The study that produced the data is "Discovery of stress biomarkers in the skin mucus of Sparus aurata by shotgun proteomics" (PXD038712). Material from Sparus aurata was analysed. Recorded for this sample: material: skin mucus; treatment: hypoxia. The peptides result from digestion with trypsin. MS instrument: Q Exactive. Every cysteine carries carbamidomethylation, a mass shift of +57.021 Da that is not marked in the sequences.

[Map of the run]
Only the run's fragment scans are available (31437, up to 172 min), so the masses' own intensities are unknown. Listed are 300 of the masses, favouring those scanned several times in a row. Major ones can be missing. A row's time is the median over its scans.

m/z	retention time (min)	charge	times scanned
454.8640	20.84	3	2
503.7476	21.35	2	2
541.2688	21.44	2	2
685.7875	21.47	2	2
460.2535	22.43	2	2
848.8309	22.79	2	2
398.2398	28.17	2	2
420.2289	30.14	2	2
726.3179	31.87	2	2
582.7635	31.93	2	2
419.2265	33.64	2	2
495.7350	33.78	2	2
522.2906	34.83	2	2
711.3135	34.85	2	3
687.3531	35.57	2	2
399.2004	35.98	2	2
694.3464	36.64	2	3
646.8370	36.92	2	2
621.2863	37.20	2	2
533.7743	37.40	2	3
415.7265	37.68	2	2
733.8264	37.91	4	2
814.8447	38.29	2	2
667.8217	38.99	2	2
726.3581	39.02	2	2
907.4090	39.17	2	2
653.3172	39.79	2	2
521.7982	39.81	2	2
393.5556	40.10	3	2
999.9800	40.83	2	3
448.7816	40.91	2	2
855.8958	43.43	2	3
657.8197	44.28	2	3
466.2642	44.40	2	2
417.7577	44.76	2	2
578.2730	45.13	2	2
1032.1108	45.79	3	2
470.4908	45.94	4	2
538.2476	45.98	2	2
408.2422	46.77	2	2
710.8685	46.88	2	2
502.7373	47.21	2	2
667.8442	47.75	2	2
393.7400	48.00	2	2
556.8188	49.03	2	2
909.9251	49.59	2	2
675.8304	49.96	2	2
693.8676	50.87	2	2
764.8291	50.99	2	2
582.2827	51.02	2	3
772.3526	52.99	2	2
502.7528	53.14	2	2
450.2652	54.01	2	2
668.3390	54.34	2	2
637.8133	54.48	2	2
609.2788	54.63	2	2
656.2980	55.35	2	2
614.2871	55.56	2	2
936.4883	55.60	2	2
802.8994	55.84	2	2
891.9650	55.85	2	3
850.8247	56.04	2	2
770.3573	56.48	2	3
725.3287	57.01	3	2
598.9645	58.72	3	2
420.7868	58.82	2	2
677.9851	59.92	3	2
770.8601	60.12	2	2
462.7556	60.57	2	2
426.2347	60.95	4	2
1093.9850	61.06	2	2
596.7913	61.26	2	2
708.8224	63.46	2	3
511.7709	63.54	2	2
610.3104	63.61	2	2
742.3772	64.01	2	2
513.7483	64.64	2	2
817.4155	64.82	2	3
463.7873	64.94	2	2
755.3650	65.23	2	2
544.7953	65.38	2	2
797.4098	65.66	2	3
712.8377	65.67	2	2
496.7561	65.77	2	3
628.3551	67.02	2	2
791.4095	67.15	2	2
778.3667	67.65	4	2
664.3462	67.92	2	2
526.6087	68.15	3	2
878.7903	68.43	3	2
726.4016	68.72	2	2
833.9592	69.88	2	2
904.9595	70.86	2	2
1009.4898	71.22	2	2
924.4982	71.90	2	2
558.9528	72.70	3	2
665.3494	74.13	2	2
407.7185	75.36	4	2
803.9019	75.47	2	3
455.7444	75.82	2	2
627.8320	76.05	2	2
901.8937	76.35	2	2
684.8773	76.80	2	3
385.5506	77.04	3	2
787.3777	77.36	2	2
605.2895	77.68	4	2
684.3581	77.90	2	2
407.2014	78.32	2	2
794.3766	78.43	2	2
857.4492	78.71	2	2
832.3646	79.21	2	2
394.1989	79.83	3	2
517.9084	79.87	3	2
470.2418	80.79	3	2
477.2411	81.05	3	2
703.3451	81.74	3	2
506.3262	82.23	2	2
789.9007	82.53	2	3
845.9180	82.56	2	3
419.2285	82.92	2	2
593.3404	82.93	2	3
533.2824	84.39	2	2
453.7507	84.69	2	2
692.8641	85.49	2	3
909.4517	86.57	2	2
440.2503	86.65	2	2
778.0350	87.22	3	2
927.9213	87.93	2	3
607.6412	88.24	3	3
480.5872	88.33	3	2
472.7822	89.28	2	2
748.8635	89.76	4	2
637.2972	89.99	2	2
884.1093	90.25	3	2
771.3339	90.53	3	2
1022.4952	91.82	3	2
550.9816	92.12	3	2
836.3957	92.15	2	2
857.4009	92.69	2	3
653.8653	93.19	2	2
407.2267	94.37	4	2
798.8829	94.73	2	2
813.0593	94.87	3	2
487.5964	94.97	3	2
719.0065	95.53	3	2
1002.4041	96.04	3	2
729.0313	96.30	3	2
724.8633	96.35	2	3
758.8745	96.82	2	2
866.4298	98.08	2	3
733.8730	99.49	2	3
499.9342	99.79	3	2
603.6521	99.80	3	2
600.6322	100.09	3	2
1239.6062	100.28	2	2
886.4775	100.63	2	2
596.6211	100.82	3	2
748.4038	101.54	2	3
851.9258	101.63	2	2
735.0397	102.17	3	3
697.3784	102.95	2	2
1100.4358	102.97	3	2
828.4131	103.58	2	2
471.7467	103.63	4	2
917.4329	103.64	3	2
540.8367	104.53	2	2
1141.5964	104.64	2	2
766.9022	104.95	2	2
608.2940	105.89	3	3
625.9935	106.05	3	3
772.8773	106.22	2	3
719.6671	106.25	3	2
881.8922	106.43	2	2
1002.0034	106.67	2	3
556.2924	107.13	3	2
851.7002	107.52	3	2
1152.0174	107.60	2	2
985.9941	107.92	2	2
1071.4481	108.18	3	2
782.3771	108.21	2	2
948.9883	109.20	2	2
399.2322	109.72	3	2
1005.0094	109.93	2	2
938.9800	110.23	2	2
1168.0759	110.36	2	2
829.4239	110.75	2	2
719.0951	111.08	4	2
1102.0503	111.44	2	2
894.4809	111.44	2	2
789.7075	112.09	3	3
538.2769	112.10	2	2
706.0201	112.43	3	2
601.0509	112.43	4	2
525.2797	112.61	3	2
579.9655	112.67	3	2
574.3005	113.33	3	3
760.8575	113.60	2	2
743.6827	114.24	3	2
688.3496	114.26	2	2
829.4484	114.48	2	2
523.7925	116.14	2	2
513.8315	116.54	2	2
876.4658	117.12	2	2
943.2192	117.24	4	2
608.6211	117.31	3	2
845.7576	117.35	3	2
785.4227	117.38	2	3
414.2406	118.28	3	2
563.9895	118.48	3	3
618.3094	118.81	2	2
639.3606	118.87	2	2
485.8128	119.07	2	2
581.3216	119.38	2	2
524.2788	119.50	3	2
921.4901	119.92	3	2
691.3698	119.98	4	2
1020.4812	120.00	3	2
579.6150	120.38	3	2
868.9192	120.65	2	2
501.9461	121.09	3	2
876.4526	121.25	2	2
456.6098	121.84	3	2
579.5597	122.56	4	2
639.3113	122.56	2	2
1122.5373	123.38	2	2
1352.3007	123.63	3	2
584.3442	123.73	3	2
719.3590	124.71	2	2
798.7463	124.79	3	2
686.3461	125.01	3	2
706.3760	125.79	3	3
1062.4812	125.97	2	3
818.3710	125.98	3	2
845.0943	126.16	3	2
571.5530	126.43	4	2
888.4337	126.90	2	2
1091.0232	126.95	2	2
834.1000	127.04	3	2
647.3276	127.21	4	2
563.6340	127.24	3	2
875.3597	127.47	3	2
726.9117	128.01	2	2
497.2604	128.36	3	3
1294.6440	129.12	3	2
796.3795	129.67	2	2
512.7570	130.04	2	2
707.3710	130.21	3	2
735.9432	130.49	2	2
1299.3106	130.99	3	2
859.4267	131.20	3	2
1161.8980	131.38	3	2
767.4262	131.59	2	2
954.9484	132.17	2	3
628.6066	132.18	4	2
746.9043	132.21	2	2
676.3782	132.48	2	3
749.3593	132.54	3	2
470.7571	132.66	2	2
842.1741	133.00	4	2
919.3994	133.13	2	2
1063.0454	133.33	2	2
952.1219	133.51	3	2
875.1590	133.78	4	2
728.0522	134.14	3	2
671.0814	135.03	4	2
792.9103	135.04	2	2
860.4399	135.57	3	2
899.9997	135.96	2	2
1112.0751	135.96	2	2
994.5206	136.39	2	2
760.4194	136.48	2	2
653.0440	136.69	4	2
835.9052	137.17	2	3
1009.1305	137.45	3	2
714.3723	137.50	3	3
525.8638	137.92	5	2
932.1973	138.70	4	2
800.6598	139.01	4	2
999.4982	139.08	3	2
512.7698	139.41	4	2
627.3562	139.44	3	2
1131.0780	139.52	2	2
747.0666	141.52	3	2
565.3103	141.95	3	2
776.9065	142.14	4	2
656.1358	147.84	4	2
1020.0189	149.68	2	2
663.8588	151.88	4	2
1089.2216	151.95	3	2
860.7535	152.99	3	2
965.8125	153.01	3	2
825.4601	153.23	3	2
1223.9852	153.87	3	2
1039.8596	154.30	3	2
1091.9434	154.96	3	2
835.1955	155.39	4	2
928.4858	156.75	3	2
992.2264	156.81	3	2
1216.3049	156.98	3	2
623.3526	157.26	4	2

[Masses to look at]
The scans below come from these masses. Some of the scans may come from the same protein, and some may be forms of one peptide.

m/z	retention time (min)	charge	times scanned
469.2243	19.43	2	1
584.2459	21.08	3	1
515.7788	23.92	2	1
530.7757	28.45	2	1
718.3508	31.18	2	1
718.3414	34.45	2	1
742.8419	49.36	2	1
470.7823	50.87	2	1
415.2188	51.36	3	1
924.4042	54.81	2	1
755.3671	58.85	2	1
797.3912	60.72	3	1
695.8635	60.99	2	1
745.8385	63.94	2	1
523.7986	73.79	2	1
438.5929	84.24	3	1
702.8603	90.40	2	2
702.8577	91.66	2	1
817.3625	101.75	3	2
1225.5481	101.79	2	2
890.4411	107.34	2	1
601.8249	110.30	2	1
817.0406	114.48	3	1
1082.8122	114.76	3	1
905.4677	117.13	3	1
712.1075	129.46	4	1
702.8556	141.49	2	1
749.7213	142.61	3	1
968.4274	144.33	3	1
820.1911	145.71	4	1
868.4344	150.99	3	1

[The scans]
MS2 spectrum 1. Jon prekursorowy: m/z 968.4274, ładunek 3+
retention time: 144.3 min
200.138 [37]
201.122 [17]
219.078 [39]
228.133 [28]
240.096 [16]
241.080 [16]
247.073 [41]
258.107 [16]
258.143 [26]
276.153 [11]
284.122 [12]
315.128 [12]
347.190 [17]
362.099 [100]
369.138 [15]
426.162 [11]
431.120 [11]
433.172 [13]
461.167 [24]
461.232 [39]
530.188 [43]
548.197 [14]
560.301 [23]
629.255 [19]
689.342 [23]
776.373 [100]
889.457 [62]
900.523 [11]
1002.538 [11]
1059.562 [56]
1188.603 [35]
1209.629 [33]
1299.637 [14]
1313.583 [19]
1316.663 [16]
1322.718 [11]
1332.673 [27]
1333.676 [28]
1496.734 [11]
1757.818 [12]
Fragment annotation:
276.153	y2
347.190	y3
461.232	y4
560.301	y5
689.342	y6
776.373	y7
889.457	y8
1002.538	y9
1059.562	y10
1188.603	y11
1316.663	y12
247.073	b2
362.099	b3
461.167	b4
548.197	b5
258.143	y2-H2O
1299.637	y12-NH3
530.188	b5-H2O
629.255	b6-H2O
219.078	a2
433.172	a4
201.122	LS internal
240.096	EQ-H2O internal
258.107	EQ internal
315.128	QEG internal
426.162	YDF internal
Candidate: DMDVSVYDFEEEQQEGLLSEVNAEK
Estimated probability: 99%
From: Transcriptional repressor CTCF (CTCF, A0A671YNQ7)

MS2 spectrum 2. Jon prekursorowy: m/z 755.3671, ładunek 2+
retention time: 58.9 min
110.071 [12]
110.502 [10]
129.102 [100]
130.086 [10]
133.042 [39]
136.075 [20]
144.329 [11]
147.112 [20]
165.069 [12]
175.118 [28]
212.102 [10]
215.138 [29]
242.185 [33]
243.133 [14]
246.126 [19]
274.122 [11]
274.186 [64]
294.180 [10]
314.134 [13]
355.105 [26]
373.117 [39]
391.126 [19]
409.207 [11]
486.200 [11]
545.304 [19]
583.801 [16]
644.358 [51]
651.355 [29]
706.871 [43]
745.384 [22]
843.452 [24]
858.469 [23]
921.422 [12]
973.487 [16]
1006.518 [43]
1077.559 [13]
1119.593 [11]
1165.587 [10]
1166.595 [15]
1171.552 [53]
Fragment annotation:
147.112	y1
644.358	y6
843.452	y8
1006.518	y9
1119.593	y10
391.126	b3
129.102	y1-H2O
130.086	y1-NH3
373.117	b3-H2O
486.200	b4-H2O
314.134	PES internal
133.042	Imm-C(cam)
136.075	Imm-Y
Candidate: ETCIYAQPESIAK
Estimated probability: 90%
From: Collagen, type I, alpha 2 (COL1A2, A0A671TPX8)

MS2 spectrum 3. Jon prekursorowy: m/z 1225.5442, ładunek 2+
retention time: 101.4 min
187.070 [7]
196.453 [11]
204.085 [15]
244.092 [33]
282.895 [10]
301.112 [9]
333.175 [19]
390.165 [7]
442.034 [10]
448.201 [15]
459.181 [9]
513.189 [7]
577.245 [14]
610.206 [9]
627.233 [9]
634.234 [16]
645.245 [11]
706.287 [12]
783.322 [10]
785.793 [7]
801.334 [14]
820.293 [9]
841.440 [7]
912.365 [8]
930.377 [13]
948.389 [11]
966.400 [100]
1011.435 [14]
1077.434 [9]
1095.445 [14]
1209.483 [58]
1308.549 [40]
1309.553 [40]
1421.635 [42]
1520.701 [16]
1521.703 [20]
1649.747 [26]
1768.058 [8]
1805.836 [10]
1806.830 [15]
Fragment annotation:
333.175	y3
448.201	y4
577.245	y5
706.287	y6
966.400	y8
1095.445	y9
1209.483	y10
1308.549	y11
1421.635	y12
1520.701	y13
1649.747	y14
1805.836	y16
244.092	b2
459.181	b5
645.245	b7
801.334	b9
930.377	b10
948.389	y8-H2O
1077.434	y9-H2O
627.233	b7-H2O
783.322	b9-H2O
912.365	b10-H2O
1011.435	b11-H2O
187.070	GE internal
301.112	GGGE internal
390.165	EPY internal
634.234	PYEED internal
1309.553	y11 13C
1521.703	y13 13C
1806.830	y16 13C
Candidate: DQTGGGEGVEVLVNEPYEEDGEK
Estimated probability: 99%
From: Phosphatidylinositol transfer protein alpha isoform (PITPNA, A0A671Y585)

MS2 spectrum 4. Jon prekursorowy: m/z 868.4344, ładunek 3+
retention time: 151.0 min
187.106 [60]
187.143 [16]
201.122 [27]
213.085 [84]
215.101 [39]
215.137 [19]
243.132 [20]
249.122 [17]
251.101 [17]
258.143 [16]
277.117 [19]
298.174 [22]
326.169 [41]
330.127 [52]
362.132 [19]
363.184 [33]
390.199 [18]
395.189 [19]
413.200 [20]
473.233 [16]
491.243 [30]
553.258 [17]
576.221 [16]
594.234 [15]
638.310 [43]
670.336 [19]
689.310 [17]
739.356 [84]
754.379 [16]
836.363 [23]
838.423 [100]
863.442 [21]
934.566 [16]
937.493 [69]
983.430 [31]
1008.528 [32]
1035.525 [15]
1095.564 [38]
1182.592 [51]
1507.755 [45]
Fragment annotation:
363.184	y3
491.243	y4
638.310	y5
739.356	y6
838.423	y7
937.493	y8
1008.528	y9
1095.564	y10
1182.592	y11
1507.755	y14
754.379	y14++
215.101	b2
330.127	b3
594.234	b5
836.363	b7
983.430	b8
258.143	y2-H2O
473.233	y4-H2O
576.221	b5-H2O
689.310	b6-H2O
187.106	a2
187.143	TL-CO internal
201.122	IS internal
213.085	PD internal
215.137	TL internal
243.132	LE internal
249.122	TF internal
277.117	EF internal
326.169	IPD internal
390.199	LEF internal
413.200	PDIS internal
Candidate: DVDYTLEFIPDISSAVVTFQSEK
Estimated probability: 99%
From: Poly [ADP-ribose] polymerase (parp14rs1, A0A671VZ19)

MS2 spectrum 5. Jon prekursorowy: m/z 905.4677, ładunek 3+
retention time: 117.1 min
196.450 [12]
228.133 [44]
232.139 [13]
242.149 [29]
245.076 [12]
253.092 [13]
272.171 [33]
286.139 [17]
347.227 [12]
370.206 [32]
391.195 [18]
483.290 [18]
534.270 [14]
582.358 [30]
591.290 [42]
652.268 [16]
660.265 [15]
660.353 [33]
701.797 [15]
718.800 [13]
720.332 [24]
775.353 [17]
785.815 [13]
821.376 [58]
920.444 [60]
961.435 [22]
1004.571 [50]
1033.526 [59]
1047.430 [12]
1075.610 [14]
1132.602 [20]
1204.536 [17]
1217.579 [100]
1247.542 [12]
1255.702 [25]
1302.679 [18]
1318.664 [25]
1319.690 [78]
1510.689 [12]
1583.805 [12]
Fragment annotation:
534.270	y4
591.290	y5
720.332	y6
821.376	y7
920.444	y8
1033.526	y9
1132.602	y10
1318.664	y12
242.149	b2
370.206	b3
483.290	b4
582.358	b5
286.139	VGE internal
Candidate: LQQLVNANNASGSVGEVIVTEGCNLK
Estimated probability: 90%
From: Poly [ADP-ribose] polymerase (parp14rs1, A0A671VZ19)
Probable second peptide in the scan: VQYTPM[Oxidation]APGNYLISIK, 2+, precursor 905.97. Ions: b2 228.133, y3 347.227, b3 391.195, b9 961.435, y9 1004.571, y10 1075.610, y12 1319.690, y14 1583.805

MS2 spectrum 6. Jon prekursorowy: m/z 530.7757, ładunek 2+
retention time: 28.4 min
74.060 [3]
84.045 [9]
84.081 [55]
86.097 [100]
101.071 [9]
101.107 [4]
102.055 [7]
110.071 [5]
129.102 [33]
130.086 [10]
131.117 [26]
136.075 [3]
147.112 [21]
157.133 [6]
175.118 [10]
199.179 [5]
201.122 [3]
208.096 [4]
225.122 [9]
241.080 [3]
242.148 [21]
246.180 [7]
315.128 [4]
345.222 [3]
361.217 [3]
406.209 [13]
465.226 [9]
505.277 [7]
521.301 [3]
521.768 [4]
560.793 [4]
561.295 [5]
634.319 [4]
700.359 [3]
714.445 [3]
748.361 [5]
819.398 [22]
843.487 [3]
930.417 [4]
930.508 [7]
Fragment annotation:
147.112	y1
246.180	y2
406.209	y3
505.277	y4
634.319	y5
748.361	y6
819.398	y7
242.148	b2
129.102	y1-H2O
130.086	y1-NH3
465.226	y8-H2O++
225.122	b2-NH3
521.768	precursor-H2O++
315.128	ANE internal
84.045	Imm-E-H2O
84.081	Imm-K-NH3
86.097	Imm-L/I
101.071	Imm-Q
101.107	Imm-K
102.055	Imm-E
Candidate: LQANEVCVK
Estimated probability: 99%
From: Phosphoribosylformylglycinamidine synthase (PFAS, A0A671VX58)

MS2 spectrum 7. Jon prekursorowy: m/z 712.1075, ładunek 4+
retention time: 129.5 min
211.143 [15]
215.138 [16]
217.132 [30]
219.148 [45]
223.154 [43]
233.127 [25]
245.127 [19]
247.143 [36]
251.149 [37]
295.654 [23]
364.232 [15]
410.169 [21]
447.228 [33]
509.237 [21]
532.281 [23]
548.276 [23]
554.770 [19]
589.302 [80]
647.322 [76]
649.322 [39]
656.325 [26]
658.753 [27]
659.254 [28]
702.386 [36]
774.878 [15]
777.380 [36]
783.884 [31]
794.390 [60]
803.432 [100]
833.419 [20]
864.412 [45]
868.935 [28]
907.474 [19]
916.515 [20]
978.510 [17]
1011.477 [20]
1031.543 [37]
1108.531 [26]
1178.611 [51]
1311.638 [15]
Fragment annotation:
447.228	y5
548.276	y6
649.322	y7
777.380	y9
864.412	y10
1011.477	y11
1108.531	y12
554.770	y12++
251.149	b2
364.232	b3
1311.638	b11
656.325	b11++
783.884	b14++
833.419	b15++
868.935	b16++
647.322	b11-H2O++
774.878	b14-H2O++
223.154	a2
217.132	FP-CO internal
245.127	FP internal
Candidate: HIIFTAETHNFPTGVAPFSGATTGTGGR picked at isotope +1
Estimated probability: 90%
From: Phosphoribosylformylglycinamidine synthase (PFAS, A0A671VX58)

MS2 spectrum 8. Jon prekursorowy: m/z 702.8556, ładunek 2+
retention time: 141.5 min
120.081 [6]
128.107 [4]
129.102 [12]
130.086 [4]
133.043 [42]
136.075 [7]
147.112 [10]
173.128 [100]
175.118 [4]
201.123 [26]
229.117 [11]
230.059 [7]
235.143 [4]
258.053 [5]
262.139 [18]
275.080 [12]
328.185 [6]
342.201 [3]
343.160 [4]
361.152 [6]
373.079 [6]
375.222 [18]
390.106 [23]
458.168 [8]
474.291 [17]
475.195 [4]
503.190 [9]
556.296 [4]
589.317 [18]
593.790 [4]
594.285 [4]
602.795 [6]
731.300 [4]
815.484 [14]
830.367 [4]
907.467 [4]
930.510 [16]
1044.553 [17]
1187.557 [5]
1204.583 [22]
Fragment annotation:
147.112	y1
262.139	y2
375.222	y3
474.291	y4
589.317	y5
815.484	y7
930.510	y8
1044.553	y9
1204.583	y10
602.795	y10++
201.123	b2
361.152	b3
475.195	b4
129.102	y1-H2O
130.086	y1-NH3
1187.557	y10-NH3
593.790	y10-H2O++
594.285	y10-NH3++
458.168	b4-NH3
173.128	a2
229.117	DI internal
275.080	CN internal
328.185	LDV internal
342.201	DIL internal
343.160	NDI internal
390.106	CND internal
503.190	ICND internal
133.043	Imm-C(cam)
Candidate: SICNDILDVLDK
Estimated probability: 99%
From: 14-3-3 protein epsilon (LOC115593449, A0A671W001)

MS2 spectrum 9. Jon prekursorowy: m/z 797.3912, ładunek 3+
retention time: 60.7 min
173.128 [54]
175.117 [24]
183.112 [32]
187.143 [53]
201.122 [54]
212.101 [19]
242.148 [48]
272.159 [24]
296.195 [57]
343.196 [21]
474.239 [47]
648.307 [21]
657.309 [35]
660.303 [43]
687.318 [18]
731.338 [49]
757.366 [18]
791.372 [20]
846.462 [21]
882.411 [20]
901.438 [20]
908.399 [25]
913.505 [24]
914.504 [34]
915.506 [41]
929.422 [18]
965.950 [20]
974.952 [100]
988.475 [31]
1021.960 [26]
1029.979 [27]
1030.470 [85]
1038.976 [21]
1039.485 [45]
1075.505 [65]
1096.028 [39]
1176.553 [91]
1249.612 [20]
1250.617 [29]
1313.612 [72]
Fragment annotation:
175.117	y1
474.239	y4
660.303	y6
731.338	y7
901.438	y9
988.475	y10
1075.505	y11
1176.553	y12
1313.612	y13
657.309	y13++
757.366	y15++
882.411	y17++
974.952	y19++
1038.976	y20++
201.122	b2
648.307	y13-H2O++
965.950	y19-H2O++
1029.979	y20-H2O++
1030.470	y20-NH3++
183.112	b2-H2O
296.195	b3-H2O
173.128	a2
242.148	IQ internal
343.196	TIQ internal
1039.485	y20++ 13C
Candidate: VTIQGQSYTVHTSSGLAADNQGR
Estimated probability: 99%
From: Poly [ADP-ribose] polymerase (parp14rs1, A0A671VZ19)

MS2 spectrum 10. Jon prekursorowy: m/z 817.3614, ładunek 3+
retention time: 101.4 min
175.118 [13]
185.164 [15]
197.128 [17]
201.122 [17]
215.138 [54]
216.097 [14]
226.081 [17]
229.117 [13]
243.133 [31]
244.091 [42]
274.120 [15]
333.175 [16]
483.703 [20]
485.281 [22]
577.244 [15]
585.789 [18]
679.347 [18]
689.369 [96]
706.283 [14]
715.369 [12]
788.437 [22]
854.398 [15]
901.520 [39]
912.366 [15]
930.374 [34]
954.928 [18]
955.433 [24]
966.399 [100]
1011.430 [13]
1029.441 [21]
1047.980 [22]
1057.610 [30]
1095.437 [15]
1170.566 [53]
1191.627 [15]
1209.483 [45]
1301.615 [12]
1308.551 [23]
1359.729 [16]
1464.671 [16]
The same neutral mass as scan 3, in a different charge state and at about the same time. Shared peaks include scan 3's b10, y3, y5, y6, y8, y9, y10 and y11.
Fragment annotation:
333.175	y3
577.244	y5
706.283	y6
966.399	y8
483.703	y8++
1095.437	y9
1209.483	y10
1308.551	y11
244.091	b2
930.374	b10
1029.441	b11
226.081	b2-H2O
912.366	b10-H2O
1011.430	b11-H2O
216.097	a2
Candidate: DQTGGGEGVEVLVNEPYEEDGEK
Estimated probability: 65%
Lower-ranked matches: NETGGGDGIEVLVNEPYEEDGEK, probability 25%
From: Phosphatidylinositol transfer protein alpha isoform (PITPNA, A0A671Y585), if the peptide is right
Probable second peptide in the scan: LCSSQGVLVPGGFGVR, 2+, precursor 816.93. Ions: y1 175.118, b2 274.120, y7 689.369, y8 788.437, y9 901.520, y11 1057.610, y14 1359.729

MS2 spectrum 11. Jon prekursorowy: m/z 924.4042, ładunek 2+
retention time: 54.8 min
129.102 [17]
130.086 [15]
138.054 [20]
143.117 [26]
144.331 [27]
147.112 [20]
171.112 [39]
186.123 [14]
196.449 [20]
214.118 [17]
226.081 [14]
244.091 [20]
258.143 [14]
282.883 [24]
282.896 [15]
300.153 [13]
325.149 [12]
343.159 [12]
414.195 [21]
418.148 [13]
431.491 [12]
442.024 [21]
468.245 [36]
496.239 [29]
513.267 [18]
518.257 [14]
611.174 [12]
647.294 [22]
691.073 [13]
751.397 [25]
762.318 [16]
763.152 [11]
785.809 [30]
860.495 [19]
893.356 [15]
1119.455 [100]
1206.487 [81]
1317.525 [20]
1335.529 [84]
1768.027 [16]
Fragment annotation:
147.112	y1
518.257	y4
647.294	y5
762.318	y6
893.356	y7
1119.455	y9
1206.487	y10
1335.529	y11
171.112	b2
300.153	b3
414.195	b4
513.267	b5
129.102	y1-H2O
130.086	y1-NH3
258.143	y2-NH3
1317.525	y11-H2O
496.239	b5-NH3
143.117	a2
186.123	NV-CO internal
214.118	NV internal
226.081	EN-H2O internal
244.091	EN internal
325.149	ENV-H2O internal
343.159	ENV internal
Candidate: GLENVESPEMDEENQK
Estimated probability: 99%
From: Condensin complex subunit 1 (NCAPD2, A0A671WGK4)

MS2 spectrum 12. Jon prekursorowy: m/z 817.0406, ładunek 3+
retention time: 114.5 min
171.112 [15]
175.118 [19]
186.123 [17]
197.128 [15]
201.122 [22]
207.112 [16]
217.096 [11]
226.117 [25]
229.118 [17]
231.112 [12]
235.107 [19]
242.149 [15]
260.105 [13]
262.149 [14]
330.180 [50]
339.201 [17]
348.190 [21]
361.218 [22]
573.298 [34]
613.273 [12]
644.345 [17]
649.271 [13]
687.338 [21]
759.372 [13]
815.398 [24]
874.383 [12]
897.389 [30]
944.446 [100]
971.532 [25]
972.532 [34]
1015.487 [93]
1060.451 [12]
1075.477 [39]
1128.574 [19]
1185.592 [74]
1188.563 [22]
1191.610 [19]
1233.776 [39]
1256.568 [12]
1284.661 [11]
Fragment annotation:
175.118	y1
262.149	y2
361.218	y3
573.298	y5
687.338	y6
815.398	y7
944.446	y8
1075.477	y9
1188.563	y10
260.105	b2
649.271	b6
874.383	b8
613.273	PQMQQ internal
Candidate: QMFAGNPQMQQLMEQNPDVSR
Estimated probability: 99%
From: UBA domain-containing protein (A0A671W212)

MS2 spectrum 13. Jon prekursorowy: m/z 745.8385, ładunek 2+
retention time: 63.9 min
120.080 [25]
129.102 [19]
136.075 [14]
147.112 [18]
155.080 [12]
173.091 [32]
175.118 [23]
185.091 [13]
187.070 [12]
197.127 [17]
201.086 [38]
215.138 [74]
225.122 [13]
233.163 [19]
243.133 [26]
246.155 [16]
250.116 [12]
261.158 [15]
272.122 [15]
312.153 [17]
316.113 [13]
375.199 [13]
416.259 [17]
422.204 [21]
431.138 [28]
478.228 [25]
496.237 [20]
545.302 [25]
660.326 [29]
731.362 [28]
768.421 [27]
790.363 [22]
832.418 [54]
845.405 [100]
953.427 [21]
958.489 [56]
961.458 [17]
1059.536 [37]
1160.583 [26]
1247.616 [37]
Fragment annotation:
147.112	y1
422.204	y3
832.418	y7
961.458	y8
201.086	b2
316.113	b3
431.138	b4
129.102	y1-H2O
768.421	y7-CH4SO
173.091	a2
Candidate: AEDDVEPEAIM[Oxidation]QK
Estimated probability: 99%
From: Drebrin-like b (DBNL, A0A671YCF7)

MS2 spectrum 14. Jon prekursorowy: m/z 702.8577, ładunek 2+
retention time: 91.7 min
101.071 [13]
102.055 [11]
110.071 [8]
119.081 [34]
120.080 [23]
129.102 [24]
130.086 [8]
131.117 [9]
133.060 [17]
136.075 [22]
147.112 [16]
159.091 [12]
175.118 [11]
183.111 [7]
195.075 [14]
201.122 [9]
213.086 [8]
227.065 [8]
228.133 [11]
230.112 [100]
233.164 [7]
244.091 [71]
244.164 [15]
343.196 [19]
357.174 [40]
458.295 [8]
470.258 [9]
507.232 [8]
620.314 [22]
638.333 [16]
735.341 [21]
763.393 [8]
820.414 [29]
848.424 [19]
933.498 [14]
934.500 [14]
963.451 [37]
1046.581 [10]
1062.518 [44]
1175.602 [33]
Fragment annotation:
175.118	y1
507.232	y4
620.314	y5
735.341	y6
848.424	y7
963.451	y8
1062.518	y9
1175.602	y10
230.112	b2
343.196	b3
213.086	b2-NH3
101.071	Imm-Q
Candidate: TQIVDIDIATCR
Estimated probability: 99%
From: Phosphatidylinositol transfer protein alpha isoform (PITPNA, A0A671Y585)
Probable second peptide in the scan: DQLLLGPTYGTPK, 2+, precursor 701.88. Ions: y1 147.112, b2 244.091, y2 244.164, b3 357.174, b4 470.258, y7 763.393, y8 820.414, y9 933.498, y10 1046.581

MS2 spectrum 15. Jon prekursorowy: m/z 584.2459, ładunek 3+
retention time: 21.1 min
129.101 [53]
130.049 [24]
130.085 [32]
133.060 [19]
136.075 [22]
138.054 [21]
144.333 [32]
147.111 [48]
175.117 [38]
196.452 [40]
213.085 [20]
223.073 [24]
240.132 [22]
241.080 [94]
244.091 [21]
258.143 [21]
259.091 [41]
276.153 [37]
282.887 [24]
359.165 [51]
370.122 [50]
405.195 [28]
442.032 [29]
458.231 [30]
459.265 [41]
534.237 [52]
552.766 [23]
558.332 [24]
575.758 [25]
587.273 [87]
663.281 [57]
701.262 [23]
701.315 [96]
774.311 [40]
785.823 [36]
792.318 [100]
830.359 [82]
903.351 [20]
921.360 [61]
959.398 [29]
Fragment annotation:
147.111	y1
276.153	y2
405.195	y3
534.237	y4
663.281	y5
792.318	y6
921.360	y7
359.165	b3
458.231	b4
587.273	b5
701.315	b6
830.359	b7
959.398	b8
129.101	y1-H2O
130.085	y1-NH3
258.143	y2-H2O
774.311	y6-H2O
903.351	y7-H2O
241.080	EE-H2O internal
244.091	EN internal
259.091	EE internal
Candidate: SDRVENEEEEEEEK
Estimated probability: 99%
From: Zgc:77056 (KIAA1143, A0A671VNJ4)

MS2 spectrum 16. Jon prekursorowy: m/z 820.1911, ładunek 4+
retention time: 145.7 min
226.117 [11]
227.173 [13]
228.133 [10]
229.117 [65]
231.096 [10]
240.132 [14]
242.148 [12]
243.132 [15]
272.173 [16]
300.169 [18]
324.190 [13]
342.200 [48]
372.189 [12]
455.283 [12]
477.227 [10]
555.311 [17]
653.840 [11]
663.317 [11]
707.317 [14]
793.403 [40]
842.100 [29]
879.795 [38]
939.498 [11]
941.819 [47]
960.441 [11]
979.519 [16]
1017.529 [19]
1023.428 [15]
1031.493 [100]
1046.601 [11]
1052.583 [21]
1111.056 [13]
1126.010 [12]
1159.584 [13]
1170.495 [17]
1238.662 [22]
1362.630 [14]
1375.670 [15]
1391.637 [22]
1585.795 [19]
Fragment annotation:
477.227	y5
707.317	y7
1031.493	y10
1159.584	y11
1375.670	y13
1585.795	y15
793.403	y15++
1111.056	y21++
842.100	y23+++
879.795	y24+++
941.819	y25+++
979.519	y26+++
229.117	b2
342.200	b3
455.283	b4
324.190	b3-H2O
227.173	LL internal
228.133	NL internal
231.096	TE internal
242.148	LQ internal
272.173	LW-CO internal
300.169	LW internal
555.311	PLSEK internal
Candidate: EVLLWLFRPPLQAEPLSEKPNLTEGSGEK
Estimated probability: 90%
From: Phosphoribosylformylglycinamidine synthase (PFAS, A0A671VX58)

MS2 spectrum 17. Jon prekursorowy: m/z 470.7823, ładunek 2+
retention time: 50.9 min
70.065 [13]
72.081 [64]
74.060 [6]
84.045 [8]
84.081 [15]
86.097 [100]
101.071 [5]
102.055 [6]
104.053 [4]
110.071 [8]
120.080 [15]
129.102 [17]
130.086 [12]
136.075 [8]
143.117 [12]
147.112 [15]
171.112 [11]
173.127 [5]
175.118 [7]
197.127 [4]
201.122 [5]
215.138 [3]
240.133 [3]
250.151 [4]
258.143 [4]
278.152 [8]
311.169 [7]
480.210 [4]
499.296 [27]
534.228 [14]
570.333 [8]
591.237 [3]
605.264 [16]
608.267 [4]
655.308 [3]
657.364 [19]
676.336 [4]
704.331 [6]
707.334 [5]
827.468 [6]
Fragment annotation:
175.118	y1
657.364	y7
827.468	y9
171.112	b2
143.117	a2
240.133	VAS-H2O internal
258.143	VAS internal
70.065	Imm-P
72.081	Imm-V
86.097	Imm-L/I
Candidate: LGLVASPAGR
Estimated probability: 90%
From: Ring finger protein 32 (RNF32, A0A671W459)
Probable second peptide in the scan: RFDDAVVQSDMK, 3+, precursor 470.89. Ions: y1 147.112, y2 278.152, y4 480.210, b4 534.228, b5 605.264, y5 608.267, b6 704.331

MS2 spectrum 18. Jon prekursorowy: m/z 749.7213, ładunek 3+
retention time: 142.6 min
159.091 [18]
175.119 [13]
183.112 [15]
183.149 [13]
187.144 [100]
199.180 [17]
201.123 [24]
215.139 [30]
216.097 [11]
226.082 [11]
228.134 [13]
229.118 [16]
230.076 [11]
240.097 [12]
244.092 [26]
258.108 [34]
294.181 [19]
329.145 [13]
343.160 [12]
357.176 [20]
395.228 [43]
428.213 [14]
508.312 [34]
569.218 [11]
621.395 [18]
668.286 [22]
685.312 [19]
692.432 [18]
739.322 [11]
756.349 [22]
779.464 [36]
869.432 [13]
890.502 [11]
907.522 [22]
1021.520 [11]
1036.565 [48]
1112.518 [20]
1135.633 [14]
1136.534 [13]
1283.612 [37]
Fragment annotation:
294.181	y2
395.228	y3
508.312	y4
621.395	y5
692.432	y6
779.464	y7
907.522	y8
1036.565	y9
1135.633	y10
258.108	b3
357.176	b4
685.312	b7
756.349	b8
869.432	b9
1112.518	b11
890.502	y8-NH3
240.097	b3-H2O
569.218	b6-NH3
668.286	b7-NH3
739.322	b8-NH3
187.144	IT-CO internal
201.123	EV-CO internal
215.139	IT internal
216.097	QS internal
226.082	NE-H2O internal
228.134	LN internal
229.118	EV internal
230.076	DN internal
244.092	NE internal
329.145	VDN internal
343.160	NEV internal
428.213	VDNV internal
Candidate: AGEVDNVALNEVEQSAIITFK
Estimated probability: 99%
From: Poly [ADP-ribose] polymerase (parp14rs1, A0A671VZ19)

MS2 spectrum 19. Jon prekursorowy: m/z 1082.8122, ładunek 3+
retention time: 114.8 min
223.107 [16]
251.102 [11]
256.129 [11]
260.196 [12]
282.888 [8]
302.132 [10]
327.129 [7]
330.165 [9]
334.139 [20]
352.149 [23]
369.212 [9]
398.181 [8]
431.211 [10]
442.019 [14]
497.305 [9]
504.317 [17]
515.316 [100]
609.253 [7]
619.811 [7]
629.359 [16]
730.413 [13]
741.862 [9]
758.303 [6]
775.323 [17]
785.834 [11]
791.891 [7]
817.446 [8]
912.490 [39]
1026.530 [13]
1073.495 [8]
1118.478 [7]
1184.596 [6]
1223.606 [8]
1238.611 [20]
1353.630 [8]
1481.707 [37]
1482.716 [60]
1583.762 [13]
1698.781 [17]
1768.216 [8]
Fragment annotation:
260.196	y2
515.316	y5
629.359	y6
912.490	y8
1026.530	y9
1238.611	y11
619.811	y11++
1353.630	y12
302.132	b3
775.323	b7
1073.495	b11
497.305	y5-H2O
758.303	b7-NH3
256.129	PGT internal
327.129	PDN internal
369.212	PGTL internal
398.181	NPW internal
Candidate: TAEEMNVVGAASTSGENEDDPDNPWNPGTLK picked at isotope +1
Estimated probability: 85%
From: Synaptojanin-1 (SYNJ1, A0A671WL57)

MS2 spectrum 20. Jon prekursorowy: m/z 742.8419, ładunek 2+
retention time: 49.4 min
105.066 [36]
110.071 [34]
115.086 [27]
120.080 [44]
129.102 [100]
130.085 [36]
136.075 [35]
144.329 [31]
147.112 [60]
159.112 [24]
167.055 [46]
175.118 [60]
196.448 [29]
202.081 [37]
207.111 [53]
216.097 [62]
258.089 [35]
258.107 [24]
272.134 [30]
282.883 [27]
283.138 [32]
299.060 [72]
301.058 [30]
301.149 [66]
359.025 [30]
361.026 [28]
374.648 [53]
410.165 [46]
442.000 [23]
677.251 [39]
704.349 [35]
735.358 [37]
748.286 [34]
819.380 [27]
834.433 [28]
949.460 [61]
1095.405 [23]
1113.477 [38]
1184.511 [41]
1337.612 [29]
Fragment annotation:
147.112	y1
704.349	y7
819.380	y8
1113.477	y10
1184.511	y11
202.081	b2
301.149	b3
129.102	y1-H2O
130.085	y1-NH3
283.138	b3-H2O
136.075	Imm-Y
Candidate: NSVAYMDGESGNLK
Estimated probability: 90%
From: Collagen, type I, alpha 2 (COL1A2, A0A671TPX8)

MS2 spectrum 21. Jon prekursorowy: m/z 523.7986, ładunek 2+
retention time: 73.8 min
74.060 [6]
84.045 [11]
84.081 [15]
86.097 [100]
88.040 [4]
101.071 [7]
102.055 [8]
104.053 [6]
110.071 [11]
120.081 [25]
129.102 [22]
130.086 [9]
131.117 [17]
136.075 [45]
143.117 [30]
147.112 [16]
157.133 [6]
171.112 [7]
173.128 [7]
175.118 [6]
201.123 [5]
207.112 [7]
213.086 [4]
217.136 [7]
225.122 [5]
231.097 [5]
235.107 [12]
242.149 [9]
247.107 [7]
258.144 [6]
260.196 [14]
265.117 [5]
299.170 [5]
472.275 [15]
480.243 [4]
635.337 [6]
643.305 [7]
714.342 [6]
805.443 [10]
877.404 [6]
Fragment annotation:
147.112	y1
260.196	y2
472.275	y4
635.337	y5
805.443	y7
242.149	b2
299.170	b3
129.102	y1-H2O
130.086	y1-NH3
225.122	b2-NH3
143.117	GI-CO internal
171.112	GI internal
213.086	PD internal
84.045	Imm-Q-NH3
84.081	Imm-K-NH3
86.097	Imm-L/I
88.040	Imm-D
101.071	Imm-Q
136.075	Imm-Y
Candidate: LQGIYPDLK
Estimated probability: 99%
From: Poly [ADP-ribose] polymerase (parp14rs1, A0A671VZ19)

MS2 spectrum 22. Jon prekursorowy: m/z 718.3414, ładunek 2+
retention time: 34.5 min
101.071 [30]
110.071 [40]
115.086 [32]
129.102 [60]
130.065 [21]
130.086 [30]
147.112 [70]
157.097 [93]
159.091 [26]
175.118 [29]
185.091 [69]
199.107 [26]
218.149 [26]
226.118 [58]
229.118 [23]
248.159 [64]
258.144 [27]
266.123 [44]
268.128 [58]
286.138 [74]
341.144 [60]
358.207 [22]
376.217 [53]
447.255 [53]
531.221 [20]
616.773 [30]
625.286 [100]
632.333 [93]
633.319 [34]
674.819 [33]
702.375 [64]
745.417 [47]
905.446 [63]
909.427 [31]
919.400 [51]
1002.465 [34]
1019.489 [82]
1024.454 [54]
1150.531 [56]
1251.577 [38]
Fragment annotation:
147.112	y1
248.159	y2
376.217	y3
447.255	y4
632.333	y6
745.417	y7
905.446	y8
1019.489	y9
1150.531	y10
1251.577	y11
674.819	y12++
185.091	b2
286.138	b3
531.221	b5
129.102	y1-H2O
130.086	y1-NH3
358.207	y3-H2O
1002.465	y9-NH3
268.128	b3-H2O
157.097	a2
258.144	a3
199.107	PT internal
101.071	Imm-Q
Candidate: SPTMNCLGQAQTK
Estimated probability: 90%
From: Poly [ADP-ribose] polymerase (parp14rs1, A0A671VZ19)

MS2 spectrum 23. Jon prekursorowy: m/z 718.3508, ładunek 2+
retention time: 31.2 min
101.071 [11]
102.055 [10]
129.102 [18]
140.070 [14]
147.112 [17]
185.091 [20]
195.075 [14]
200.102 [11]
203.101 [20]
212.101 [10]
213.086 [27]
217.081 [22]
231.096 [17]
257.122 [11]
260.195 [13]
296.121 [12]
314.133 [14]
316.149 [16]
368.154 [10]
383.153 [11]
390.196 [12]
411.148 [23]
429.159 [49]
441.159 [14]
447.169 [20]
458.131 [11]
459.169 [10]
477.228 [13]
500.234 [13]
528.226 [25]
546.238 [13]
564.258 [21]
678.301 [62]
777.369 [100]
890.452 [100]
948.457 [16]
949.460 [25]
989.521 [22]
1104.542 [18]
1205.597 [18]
Fragment annotation:
147.112	y1
390.196	y3
477.228	y4
564.258	y5
678.301	y6
777.369	y7
890.452	y8
989.521	y9
1104.542	y10
1205.597	y11
231.096	b2
447.169	b4
546.238	b5
129.102	y1-H2O
213.086	b2-H2O
314.133	b3-H2O
429.159	b4-H2O
528.226	b5-H2O
102.055	a1
203.101	a2
217.081	TD internal
316.149	TDV internal
Candidate: ETTDVIVNSSNEK
Estimated probability: 99%
From: Poly [ADP-ribose] polymerase (parp14rs1, A0A671VZ19)

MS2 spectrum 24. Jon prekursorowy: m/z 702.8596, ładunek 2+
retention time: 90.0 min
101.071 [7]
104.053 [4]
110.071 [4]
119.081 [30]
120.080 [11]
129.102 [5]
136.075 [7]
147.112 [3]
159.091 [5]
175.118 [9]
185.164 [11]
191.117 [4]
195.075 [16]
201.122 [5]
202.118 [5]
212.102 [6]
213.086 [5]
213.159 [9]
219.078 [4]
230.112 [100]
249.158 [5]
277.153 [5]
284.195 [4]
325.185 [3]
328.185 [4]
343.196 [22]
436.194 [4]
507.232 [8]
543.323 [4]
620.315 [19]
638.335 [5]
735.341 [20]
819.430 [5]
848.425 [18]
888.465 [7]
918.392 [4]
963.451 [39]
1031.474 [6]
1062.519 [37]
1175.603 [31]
The same precursor as scan 14, but 2 min earlier. The peaks in common include scan 14's y1, y4, y5, y6, y7, y8, y9 and y10.
Fragment annotation:
175.118	y1
436.194	y3
507.232	y4
620.315	y5
735.341	y6
848.425	y7
963.451	y8
1062.519	y9
1175.603	y10
230.112	b2
343.196	b3
212.102	b2-H2O
213.086	b2-NH3
325.185	b3-H2O
202.118	a2
185.164	IV-CO internal
213.159	IV internal
328.185	IVD internal
101.071	Imm-Q
Candidate: TQIVDIDIATCR
Estimated probability: 99%
From: Phosphatidylinositol transfer protein alpha isoform (PITPNA, A0A671Y585)

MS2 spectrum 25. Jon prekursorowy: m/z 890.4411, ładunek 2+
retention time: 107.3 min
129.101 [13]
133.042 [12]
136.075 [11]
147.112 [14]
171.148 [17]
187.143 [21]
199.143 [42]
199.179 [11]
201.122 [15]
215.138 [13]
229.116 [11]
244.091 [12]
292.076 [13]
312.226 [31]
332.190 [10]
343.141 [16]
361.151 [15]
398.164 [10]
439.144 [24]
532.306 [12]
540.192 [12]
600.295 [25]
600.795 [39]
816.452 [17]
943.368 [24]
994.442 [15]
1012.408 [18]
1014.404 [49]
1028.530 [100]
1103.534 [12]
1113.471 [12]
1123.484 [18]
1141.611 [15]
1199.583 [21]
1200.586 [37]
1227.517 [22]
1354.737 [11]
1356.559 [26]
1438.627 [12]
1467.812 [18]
Fragment annotation:
147.112	y1
332.190	y3
532.306	y5
816.452	y8
1028.530	y10
1141.611	y11
201.122	b2
361.151	b3
129.101	y1-H2O
343.141	b3-H2O
398.164	PDGQ internal
439.144	CMF internal
540.192	TCMF internal
133.042	Imm-C(cam)
Candidate: VTCMFIPDGQVSLNAK
Estimated probability: 99%
From: Thioredoxin-interacting protein (TXNIP, A0A671WEV4)

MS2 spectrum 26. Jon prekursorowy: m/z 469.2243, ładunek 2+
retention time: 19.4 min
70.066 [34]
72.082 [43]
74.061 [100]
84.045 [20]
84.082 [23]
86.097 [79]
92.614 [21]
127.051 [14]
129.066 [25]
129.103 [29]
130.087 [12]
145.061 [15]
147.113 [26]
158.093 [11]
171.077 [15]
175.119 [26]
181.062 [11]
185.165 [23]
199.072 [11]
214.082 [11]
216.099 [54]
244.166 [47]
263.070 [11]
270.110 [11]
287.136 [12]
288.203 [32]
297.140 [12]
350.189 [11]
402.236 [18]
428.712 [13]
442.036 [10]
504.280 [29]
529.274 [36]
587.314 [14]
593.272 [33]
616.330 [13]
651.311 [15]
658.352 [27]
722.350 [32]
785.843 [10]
Fragment annotation:
175.119	y1
288.203	y2
504.280	y4
651.311	y5
722.350	y6
216.099	b2
287.136	b3
158.093	y1-NH3
587.314	y5-CH4SO
658.352	y6-CH4SO
199.072	b2-NH3
270.110	b3-NH3
74.061	a1
84.045	Imm-E-H2O
86.097	Imm-L/I
Candidate: TNAM[Oxidation]SEIR
Estimated probability: 99%
From: Drebrin-like b (DBNL, A0A671YCF7)

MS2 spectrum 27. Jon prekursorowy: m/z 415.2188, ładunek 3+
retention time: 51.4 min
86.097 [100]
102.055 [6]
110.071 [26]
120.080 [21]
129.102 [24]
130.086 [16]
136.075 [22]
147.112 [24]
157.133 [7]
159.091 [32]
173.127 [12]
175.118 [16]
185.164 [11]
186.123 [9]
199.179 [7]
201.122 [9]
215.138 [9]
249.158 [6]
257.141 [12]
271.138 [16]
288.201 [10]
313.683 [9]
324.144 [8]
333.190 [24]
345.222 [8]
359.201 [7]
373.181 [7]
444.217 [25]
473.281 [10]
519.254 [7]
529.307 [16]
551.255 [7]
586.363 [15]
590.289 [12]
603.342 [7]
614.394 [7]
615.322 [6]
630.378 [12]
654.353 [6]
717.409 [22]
Fragment annotation:
147.112	y1
333.190	y2
519.254	y4
590.289	y5
373.181	b3
444.217	b4
271.138	b5++
654.353	b6
129.102	y1-H2O
130.086	y1-NH3
86.097	Imm-L/I
159.091	Imm-W
Candidate: TDRAPLAADWK
Estimated probability: 99%
From: Phosphatidylinositol transfer protein alpha isoform (PITPNA, A0A671Y585)

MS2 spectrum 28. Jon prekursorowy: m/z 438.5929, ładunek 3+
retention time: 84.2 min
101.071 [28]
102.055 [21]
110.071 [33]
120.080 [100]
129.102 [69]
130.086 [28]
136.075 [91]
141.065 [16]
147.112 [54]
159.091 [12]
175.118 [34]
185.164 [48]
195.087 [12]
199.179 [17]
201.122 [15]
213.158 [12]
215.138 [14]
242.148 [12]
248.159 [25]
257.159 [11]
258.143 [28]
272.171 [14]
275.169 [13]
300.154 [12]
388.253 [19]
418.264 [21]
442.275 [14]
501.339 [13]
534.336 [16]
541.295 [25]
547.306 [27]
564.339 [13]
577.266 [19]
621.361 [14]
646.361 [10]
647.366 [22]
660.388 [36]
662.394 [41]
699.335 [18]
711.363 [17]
Fragment annotation:
147.112	y1
248.159	y2
418.264	y4
547.306	y5
660.388	y6
541.295	b5
129.102	y1-H2O
130.086	y1-NH3
201.122	y4-NH3++
300.154	IEG internal
102.055	Imm-E
Candidate: DKPSIIIEGLTK
Estimated probability: 98%
From: Poly [ADP-ribose] polymerase (parp14rs1, A0A671VZ19)

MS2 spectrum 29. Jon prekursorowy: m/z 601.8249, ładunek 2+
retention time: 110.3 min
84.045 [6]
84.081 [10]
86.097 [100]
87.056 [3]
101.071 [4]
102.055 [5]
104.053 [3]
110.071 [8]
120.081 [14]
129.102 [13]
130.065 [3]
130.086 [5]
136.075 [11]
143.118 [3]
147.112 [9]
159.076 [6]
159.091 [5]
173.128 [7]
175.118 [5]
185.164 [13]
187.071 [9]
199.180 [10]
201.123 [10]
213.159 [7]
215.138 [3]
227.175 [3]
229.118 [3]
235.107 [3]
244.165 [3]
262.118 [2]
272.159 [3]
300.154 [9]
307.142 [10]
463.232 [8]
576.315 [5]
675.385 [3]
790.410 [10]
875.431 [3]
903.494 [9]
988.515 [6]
Fragment annotation:
147.112	y1
307.142	y2
463.232	y4
576.315	y5
675.385	y6
790.410	y7
903.494	y8
187.071	b2
300.154	b3
129.102	y1-H2O
130.086	y1-NH3
159.076	a2
272.159	a3
185.164	VI-CO internal
199.180	II-CO internal
201.123	ID-CO internal
213.159	VI internal
227.175	II internal
229.118	ID internal
84.081	Imm-K-NH3
86.097	Imm-L/I
Candidate: DAIIDVIGVCK
Estimated probability: 99%
From: Replication protein A subunit (RPA1, A0A671U3L2)

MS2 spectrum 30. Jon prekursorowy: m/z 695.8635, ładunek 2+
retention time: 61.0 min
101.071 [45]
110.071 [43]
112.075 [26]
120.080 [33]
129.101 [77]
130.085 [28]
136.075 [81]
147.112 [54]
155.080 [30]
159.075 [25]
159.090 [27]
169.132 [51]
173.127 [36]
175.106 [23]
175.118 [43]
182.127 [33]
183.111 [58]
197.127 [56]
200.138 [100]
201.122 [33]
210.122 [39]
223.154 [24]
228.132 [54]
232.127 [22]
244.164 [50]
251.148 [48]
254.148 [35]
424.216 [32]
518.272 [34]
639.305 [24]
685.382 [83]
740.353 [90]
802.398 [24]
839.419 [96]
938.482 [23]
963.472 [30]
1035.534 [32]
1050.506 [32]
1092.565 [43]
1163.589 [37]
Fragment annotation:
147.112	y1
244.164	y2
685.382	y7
963.472	y9
1050.506	y10
1163.589	y11
228.132	b2
129.101	y1-H2O
130.085	y1-NH3
210.122	b2-H2O
101.071	a1
200.138	a2
136.075	Imm-Y
Candidate: QVLSYDPAVSSPK
Estimated probability: 99%
From: Cullin-5 (CUL5, A0A671TWM3)

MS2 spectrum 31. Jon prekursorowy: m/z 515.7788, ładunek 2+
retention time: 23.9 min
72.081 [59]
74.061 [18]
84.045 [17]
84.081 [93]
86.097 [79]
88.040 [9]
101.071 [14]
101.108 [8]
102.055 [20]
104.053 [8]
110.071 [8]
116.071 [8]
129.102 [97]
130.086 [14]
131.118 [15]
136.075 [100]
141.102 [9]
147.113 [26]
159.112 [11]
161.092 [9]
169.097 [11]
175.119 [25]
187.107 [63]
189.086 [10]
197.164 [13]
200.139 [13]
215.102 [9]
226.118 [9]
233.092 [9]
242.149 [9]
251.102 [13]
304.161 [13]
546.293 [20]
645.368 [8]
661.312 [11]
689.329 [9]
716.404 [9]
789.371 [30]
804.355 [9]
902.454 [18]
Fragment annotation:
175.119	y1
304.161	y2
661.312	y5
789.371	y6
902.454	y7
101.108	a1
84.045	Imm-E-H2O
84.081	Imm-K-NH3
86.097	Imm-L/I
88.040	Imm-D
101.071	Imm-Q
102.055	Imm-E
Candidate: KIQDIEER
Estimated probability: 98%
From: Phosphatidylinositol transfer protein alpha isoform (PITPNA, A0A671Y585)

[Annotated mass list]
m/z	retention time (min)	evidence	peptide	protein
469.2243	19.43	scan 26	TNAM[Oxidation]SEIR	DBNL
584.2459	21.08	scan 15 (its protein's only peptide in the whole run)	SDRVENEEEEEEEK	Zgc:77056 (A0A671VNJ4) (rests on one peptide)
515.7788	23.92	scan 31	KIQDIEER	PITPNA
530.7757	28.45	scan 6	LQANEVCVK	PFAS
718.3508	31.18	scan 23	ETTDVIVNSSNEK	parp14rs1
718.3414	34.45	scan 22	SPTMNCLGQAQTK	parp14rs1
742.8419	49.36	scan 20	NSVAYMDGESGNLK	COL1A2
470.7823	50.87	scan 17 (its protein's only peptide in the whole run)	LGLVASPAGR	RNF32 (rests on one peptide)
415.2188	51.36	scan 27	TDRAPLAADWK	PITPNA
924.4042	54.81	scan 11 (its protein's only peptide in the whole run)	GLENVESPEMDEENQK	NCAPD2 (rests on one peptide)
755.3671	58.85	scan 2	ETCIYAQPESIAK	COL1A2
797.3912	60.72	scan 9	VTIQGQSYTVHTSSGLAADNQGR	parp14rs1
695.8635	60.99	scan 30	QVLSYDPAVSSPK	CUL5
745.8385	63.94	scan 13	AEDDVEPEAIM[Oxidation]QK	DBNL
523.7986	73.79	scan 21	LQGIYPDLK	parp14rs1
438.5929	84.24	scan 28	DKPSIIIEGLTK	parp14rs1
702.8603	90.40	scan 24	TQIVDIDIATCR	PITPNA
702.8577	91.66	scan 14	TQIVDIDIATCR	PITPNA
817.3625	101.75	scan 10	DQTGGGEGVEVLVNEPYEEDGEK (uncertain)	PITPNA, if the peptide is right
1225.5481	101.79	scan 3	DQTGGGEGVEVLVNEPYEEDGEK	PITPNA
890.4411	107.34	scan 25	VTCMFIPDGQVSLNAK	TXNIP
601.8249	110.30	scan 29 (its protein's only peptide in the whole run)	DAIIDVIGVCK	RPA1 (rests on one peptide)
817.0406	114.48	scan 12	QMFAGNPQMQQLMEQNPDVSR	UBA domain-containing protein (A0A671W212)
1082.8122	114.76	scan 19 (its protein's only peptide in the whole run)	TAEEMNVVGAASTSGENEDDPDNPWNPGTLK picked at isotope +1	SYNJ1 (rests on one peptide)
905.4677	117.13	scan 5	LQQLVNANNASGSVGEVIVTEGCNLK	parp14rs1
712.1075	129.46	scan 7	HIIFTAETHNFPTGVAPFSGATTGTGGR picked at isotope +1	PFAS
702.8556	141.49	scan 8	SICNDILDVLDK	14-3-3 protein epsilon (A0A671W001)
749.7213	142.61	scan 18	AGEVDNVALNEVEQSAIITFK	parp14rs1
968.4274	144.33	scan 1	DMDVSVYDFEEEQQEGLLSEVNAEK	CTCF
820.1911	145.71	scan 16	EVLLWLFRPPLQAEPLSEKPNLTEGSGEK	PFAS
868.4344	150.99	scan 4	DVDYTLEFIPDISSAVVTFQSEK	parp14rs1

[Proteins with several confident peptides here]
- Scans 2 and 20: 2 peptides of Collagen, type I, alpha 2 (COL1A2, A0A671TPX8). These scans cover residues 1187-1199 and 1260-1273 of its 1352 residues.
- Scans 3, 14, 24, 27 and 31: 4 peptides of Phosphatidylinositol transfer protein alpha isoform (PITPNA, A0A671Y585). These scans cover residues 31-53, 127-138, 158-168 and 202-209 of its 259 residues. Scan 10 may belong here too.
- Scans 4, 5, 9, 18, 21, 22, 23 and 28: 8 peptides of Poly [ADP-ribose] polymerase (parp14rs1, A0A671VZ19). These scans cover residues 167-189, 241-261, 480-488, 979-991, 1038-1063, 1216-1228, 1480-1491 and 1552-1574 of its 1783 residues.
- Scans 6, 7 and 16: 3 peptides of Phosphoribosylformylglycinamidine synthase (PFAS, A0A671VX58). These scans cover residues 115-143, 363-390 and 1076-1084 of its 1382 residues.
- Scans 13 and 26: 2 peptides of Drebrin-like b (DBNL, A0A671YCF7). These scans cover residues 119-131 and 166-173 of its 476 residues.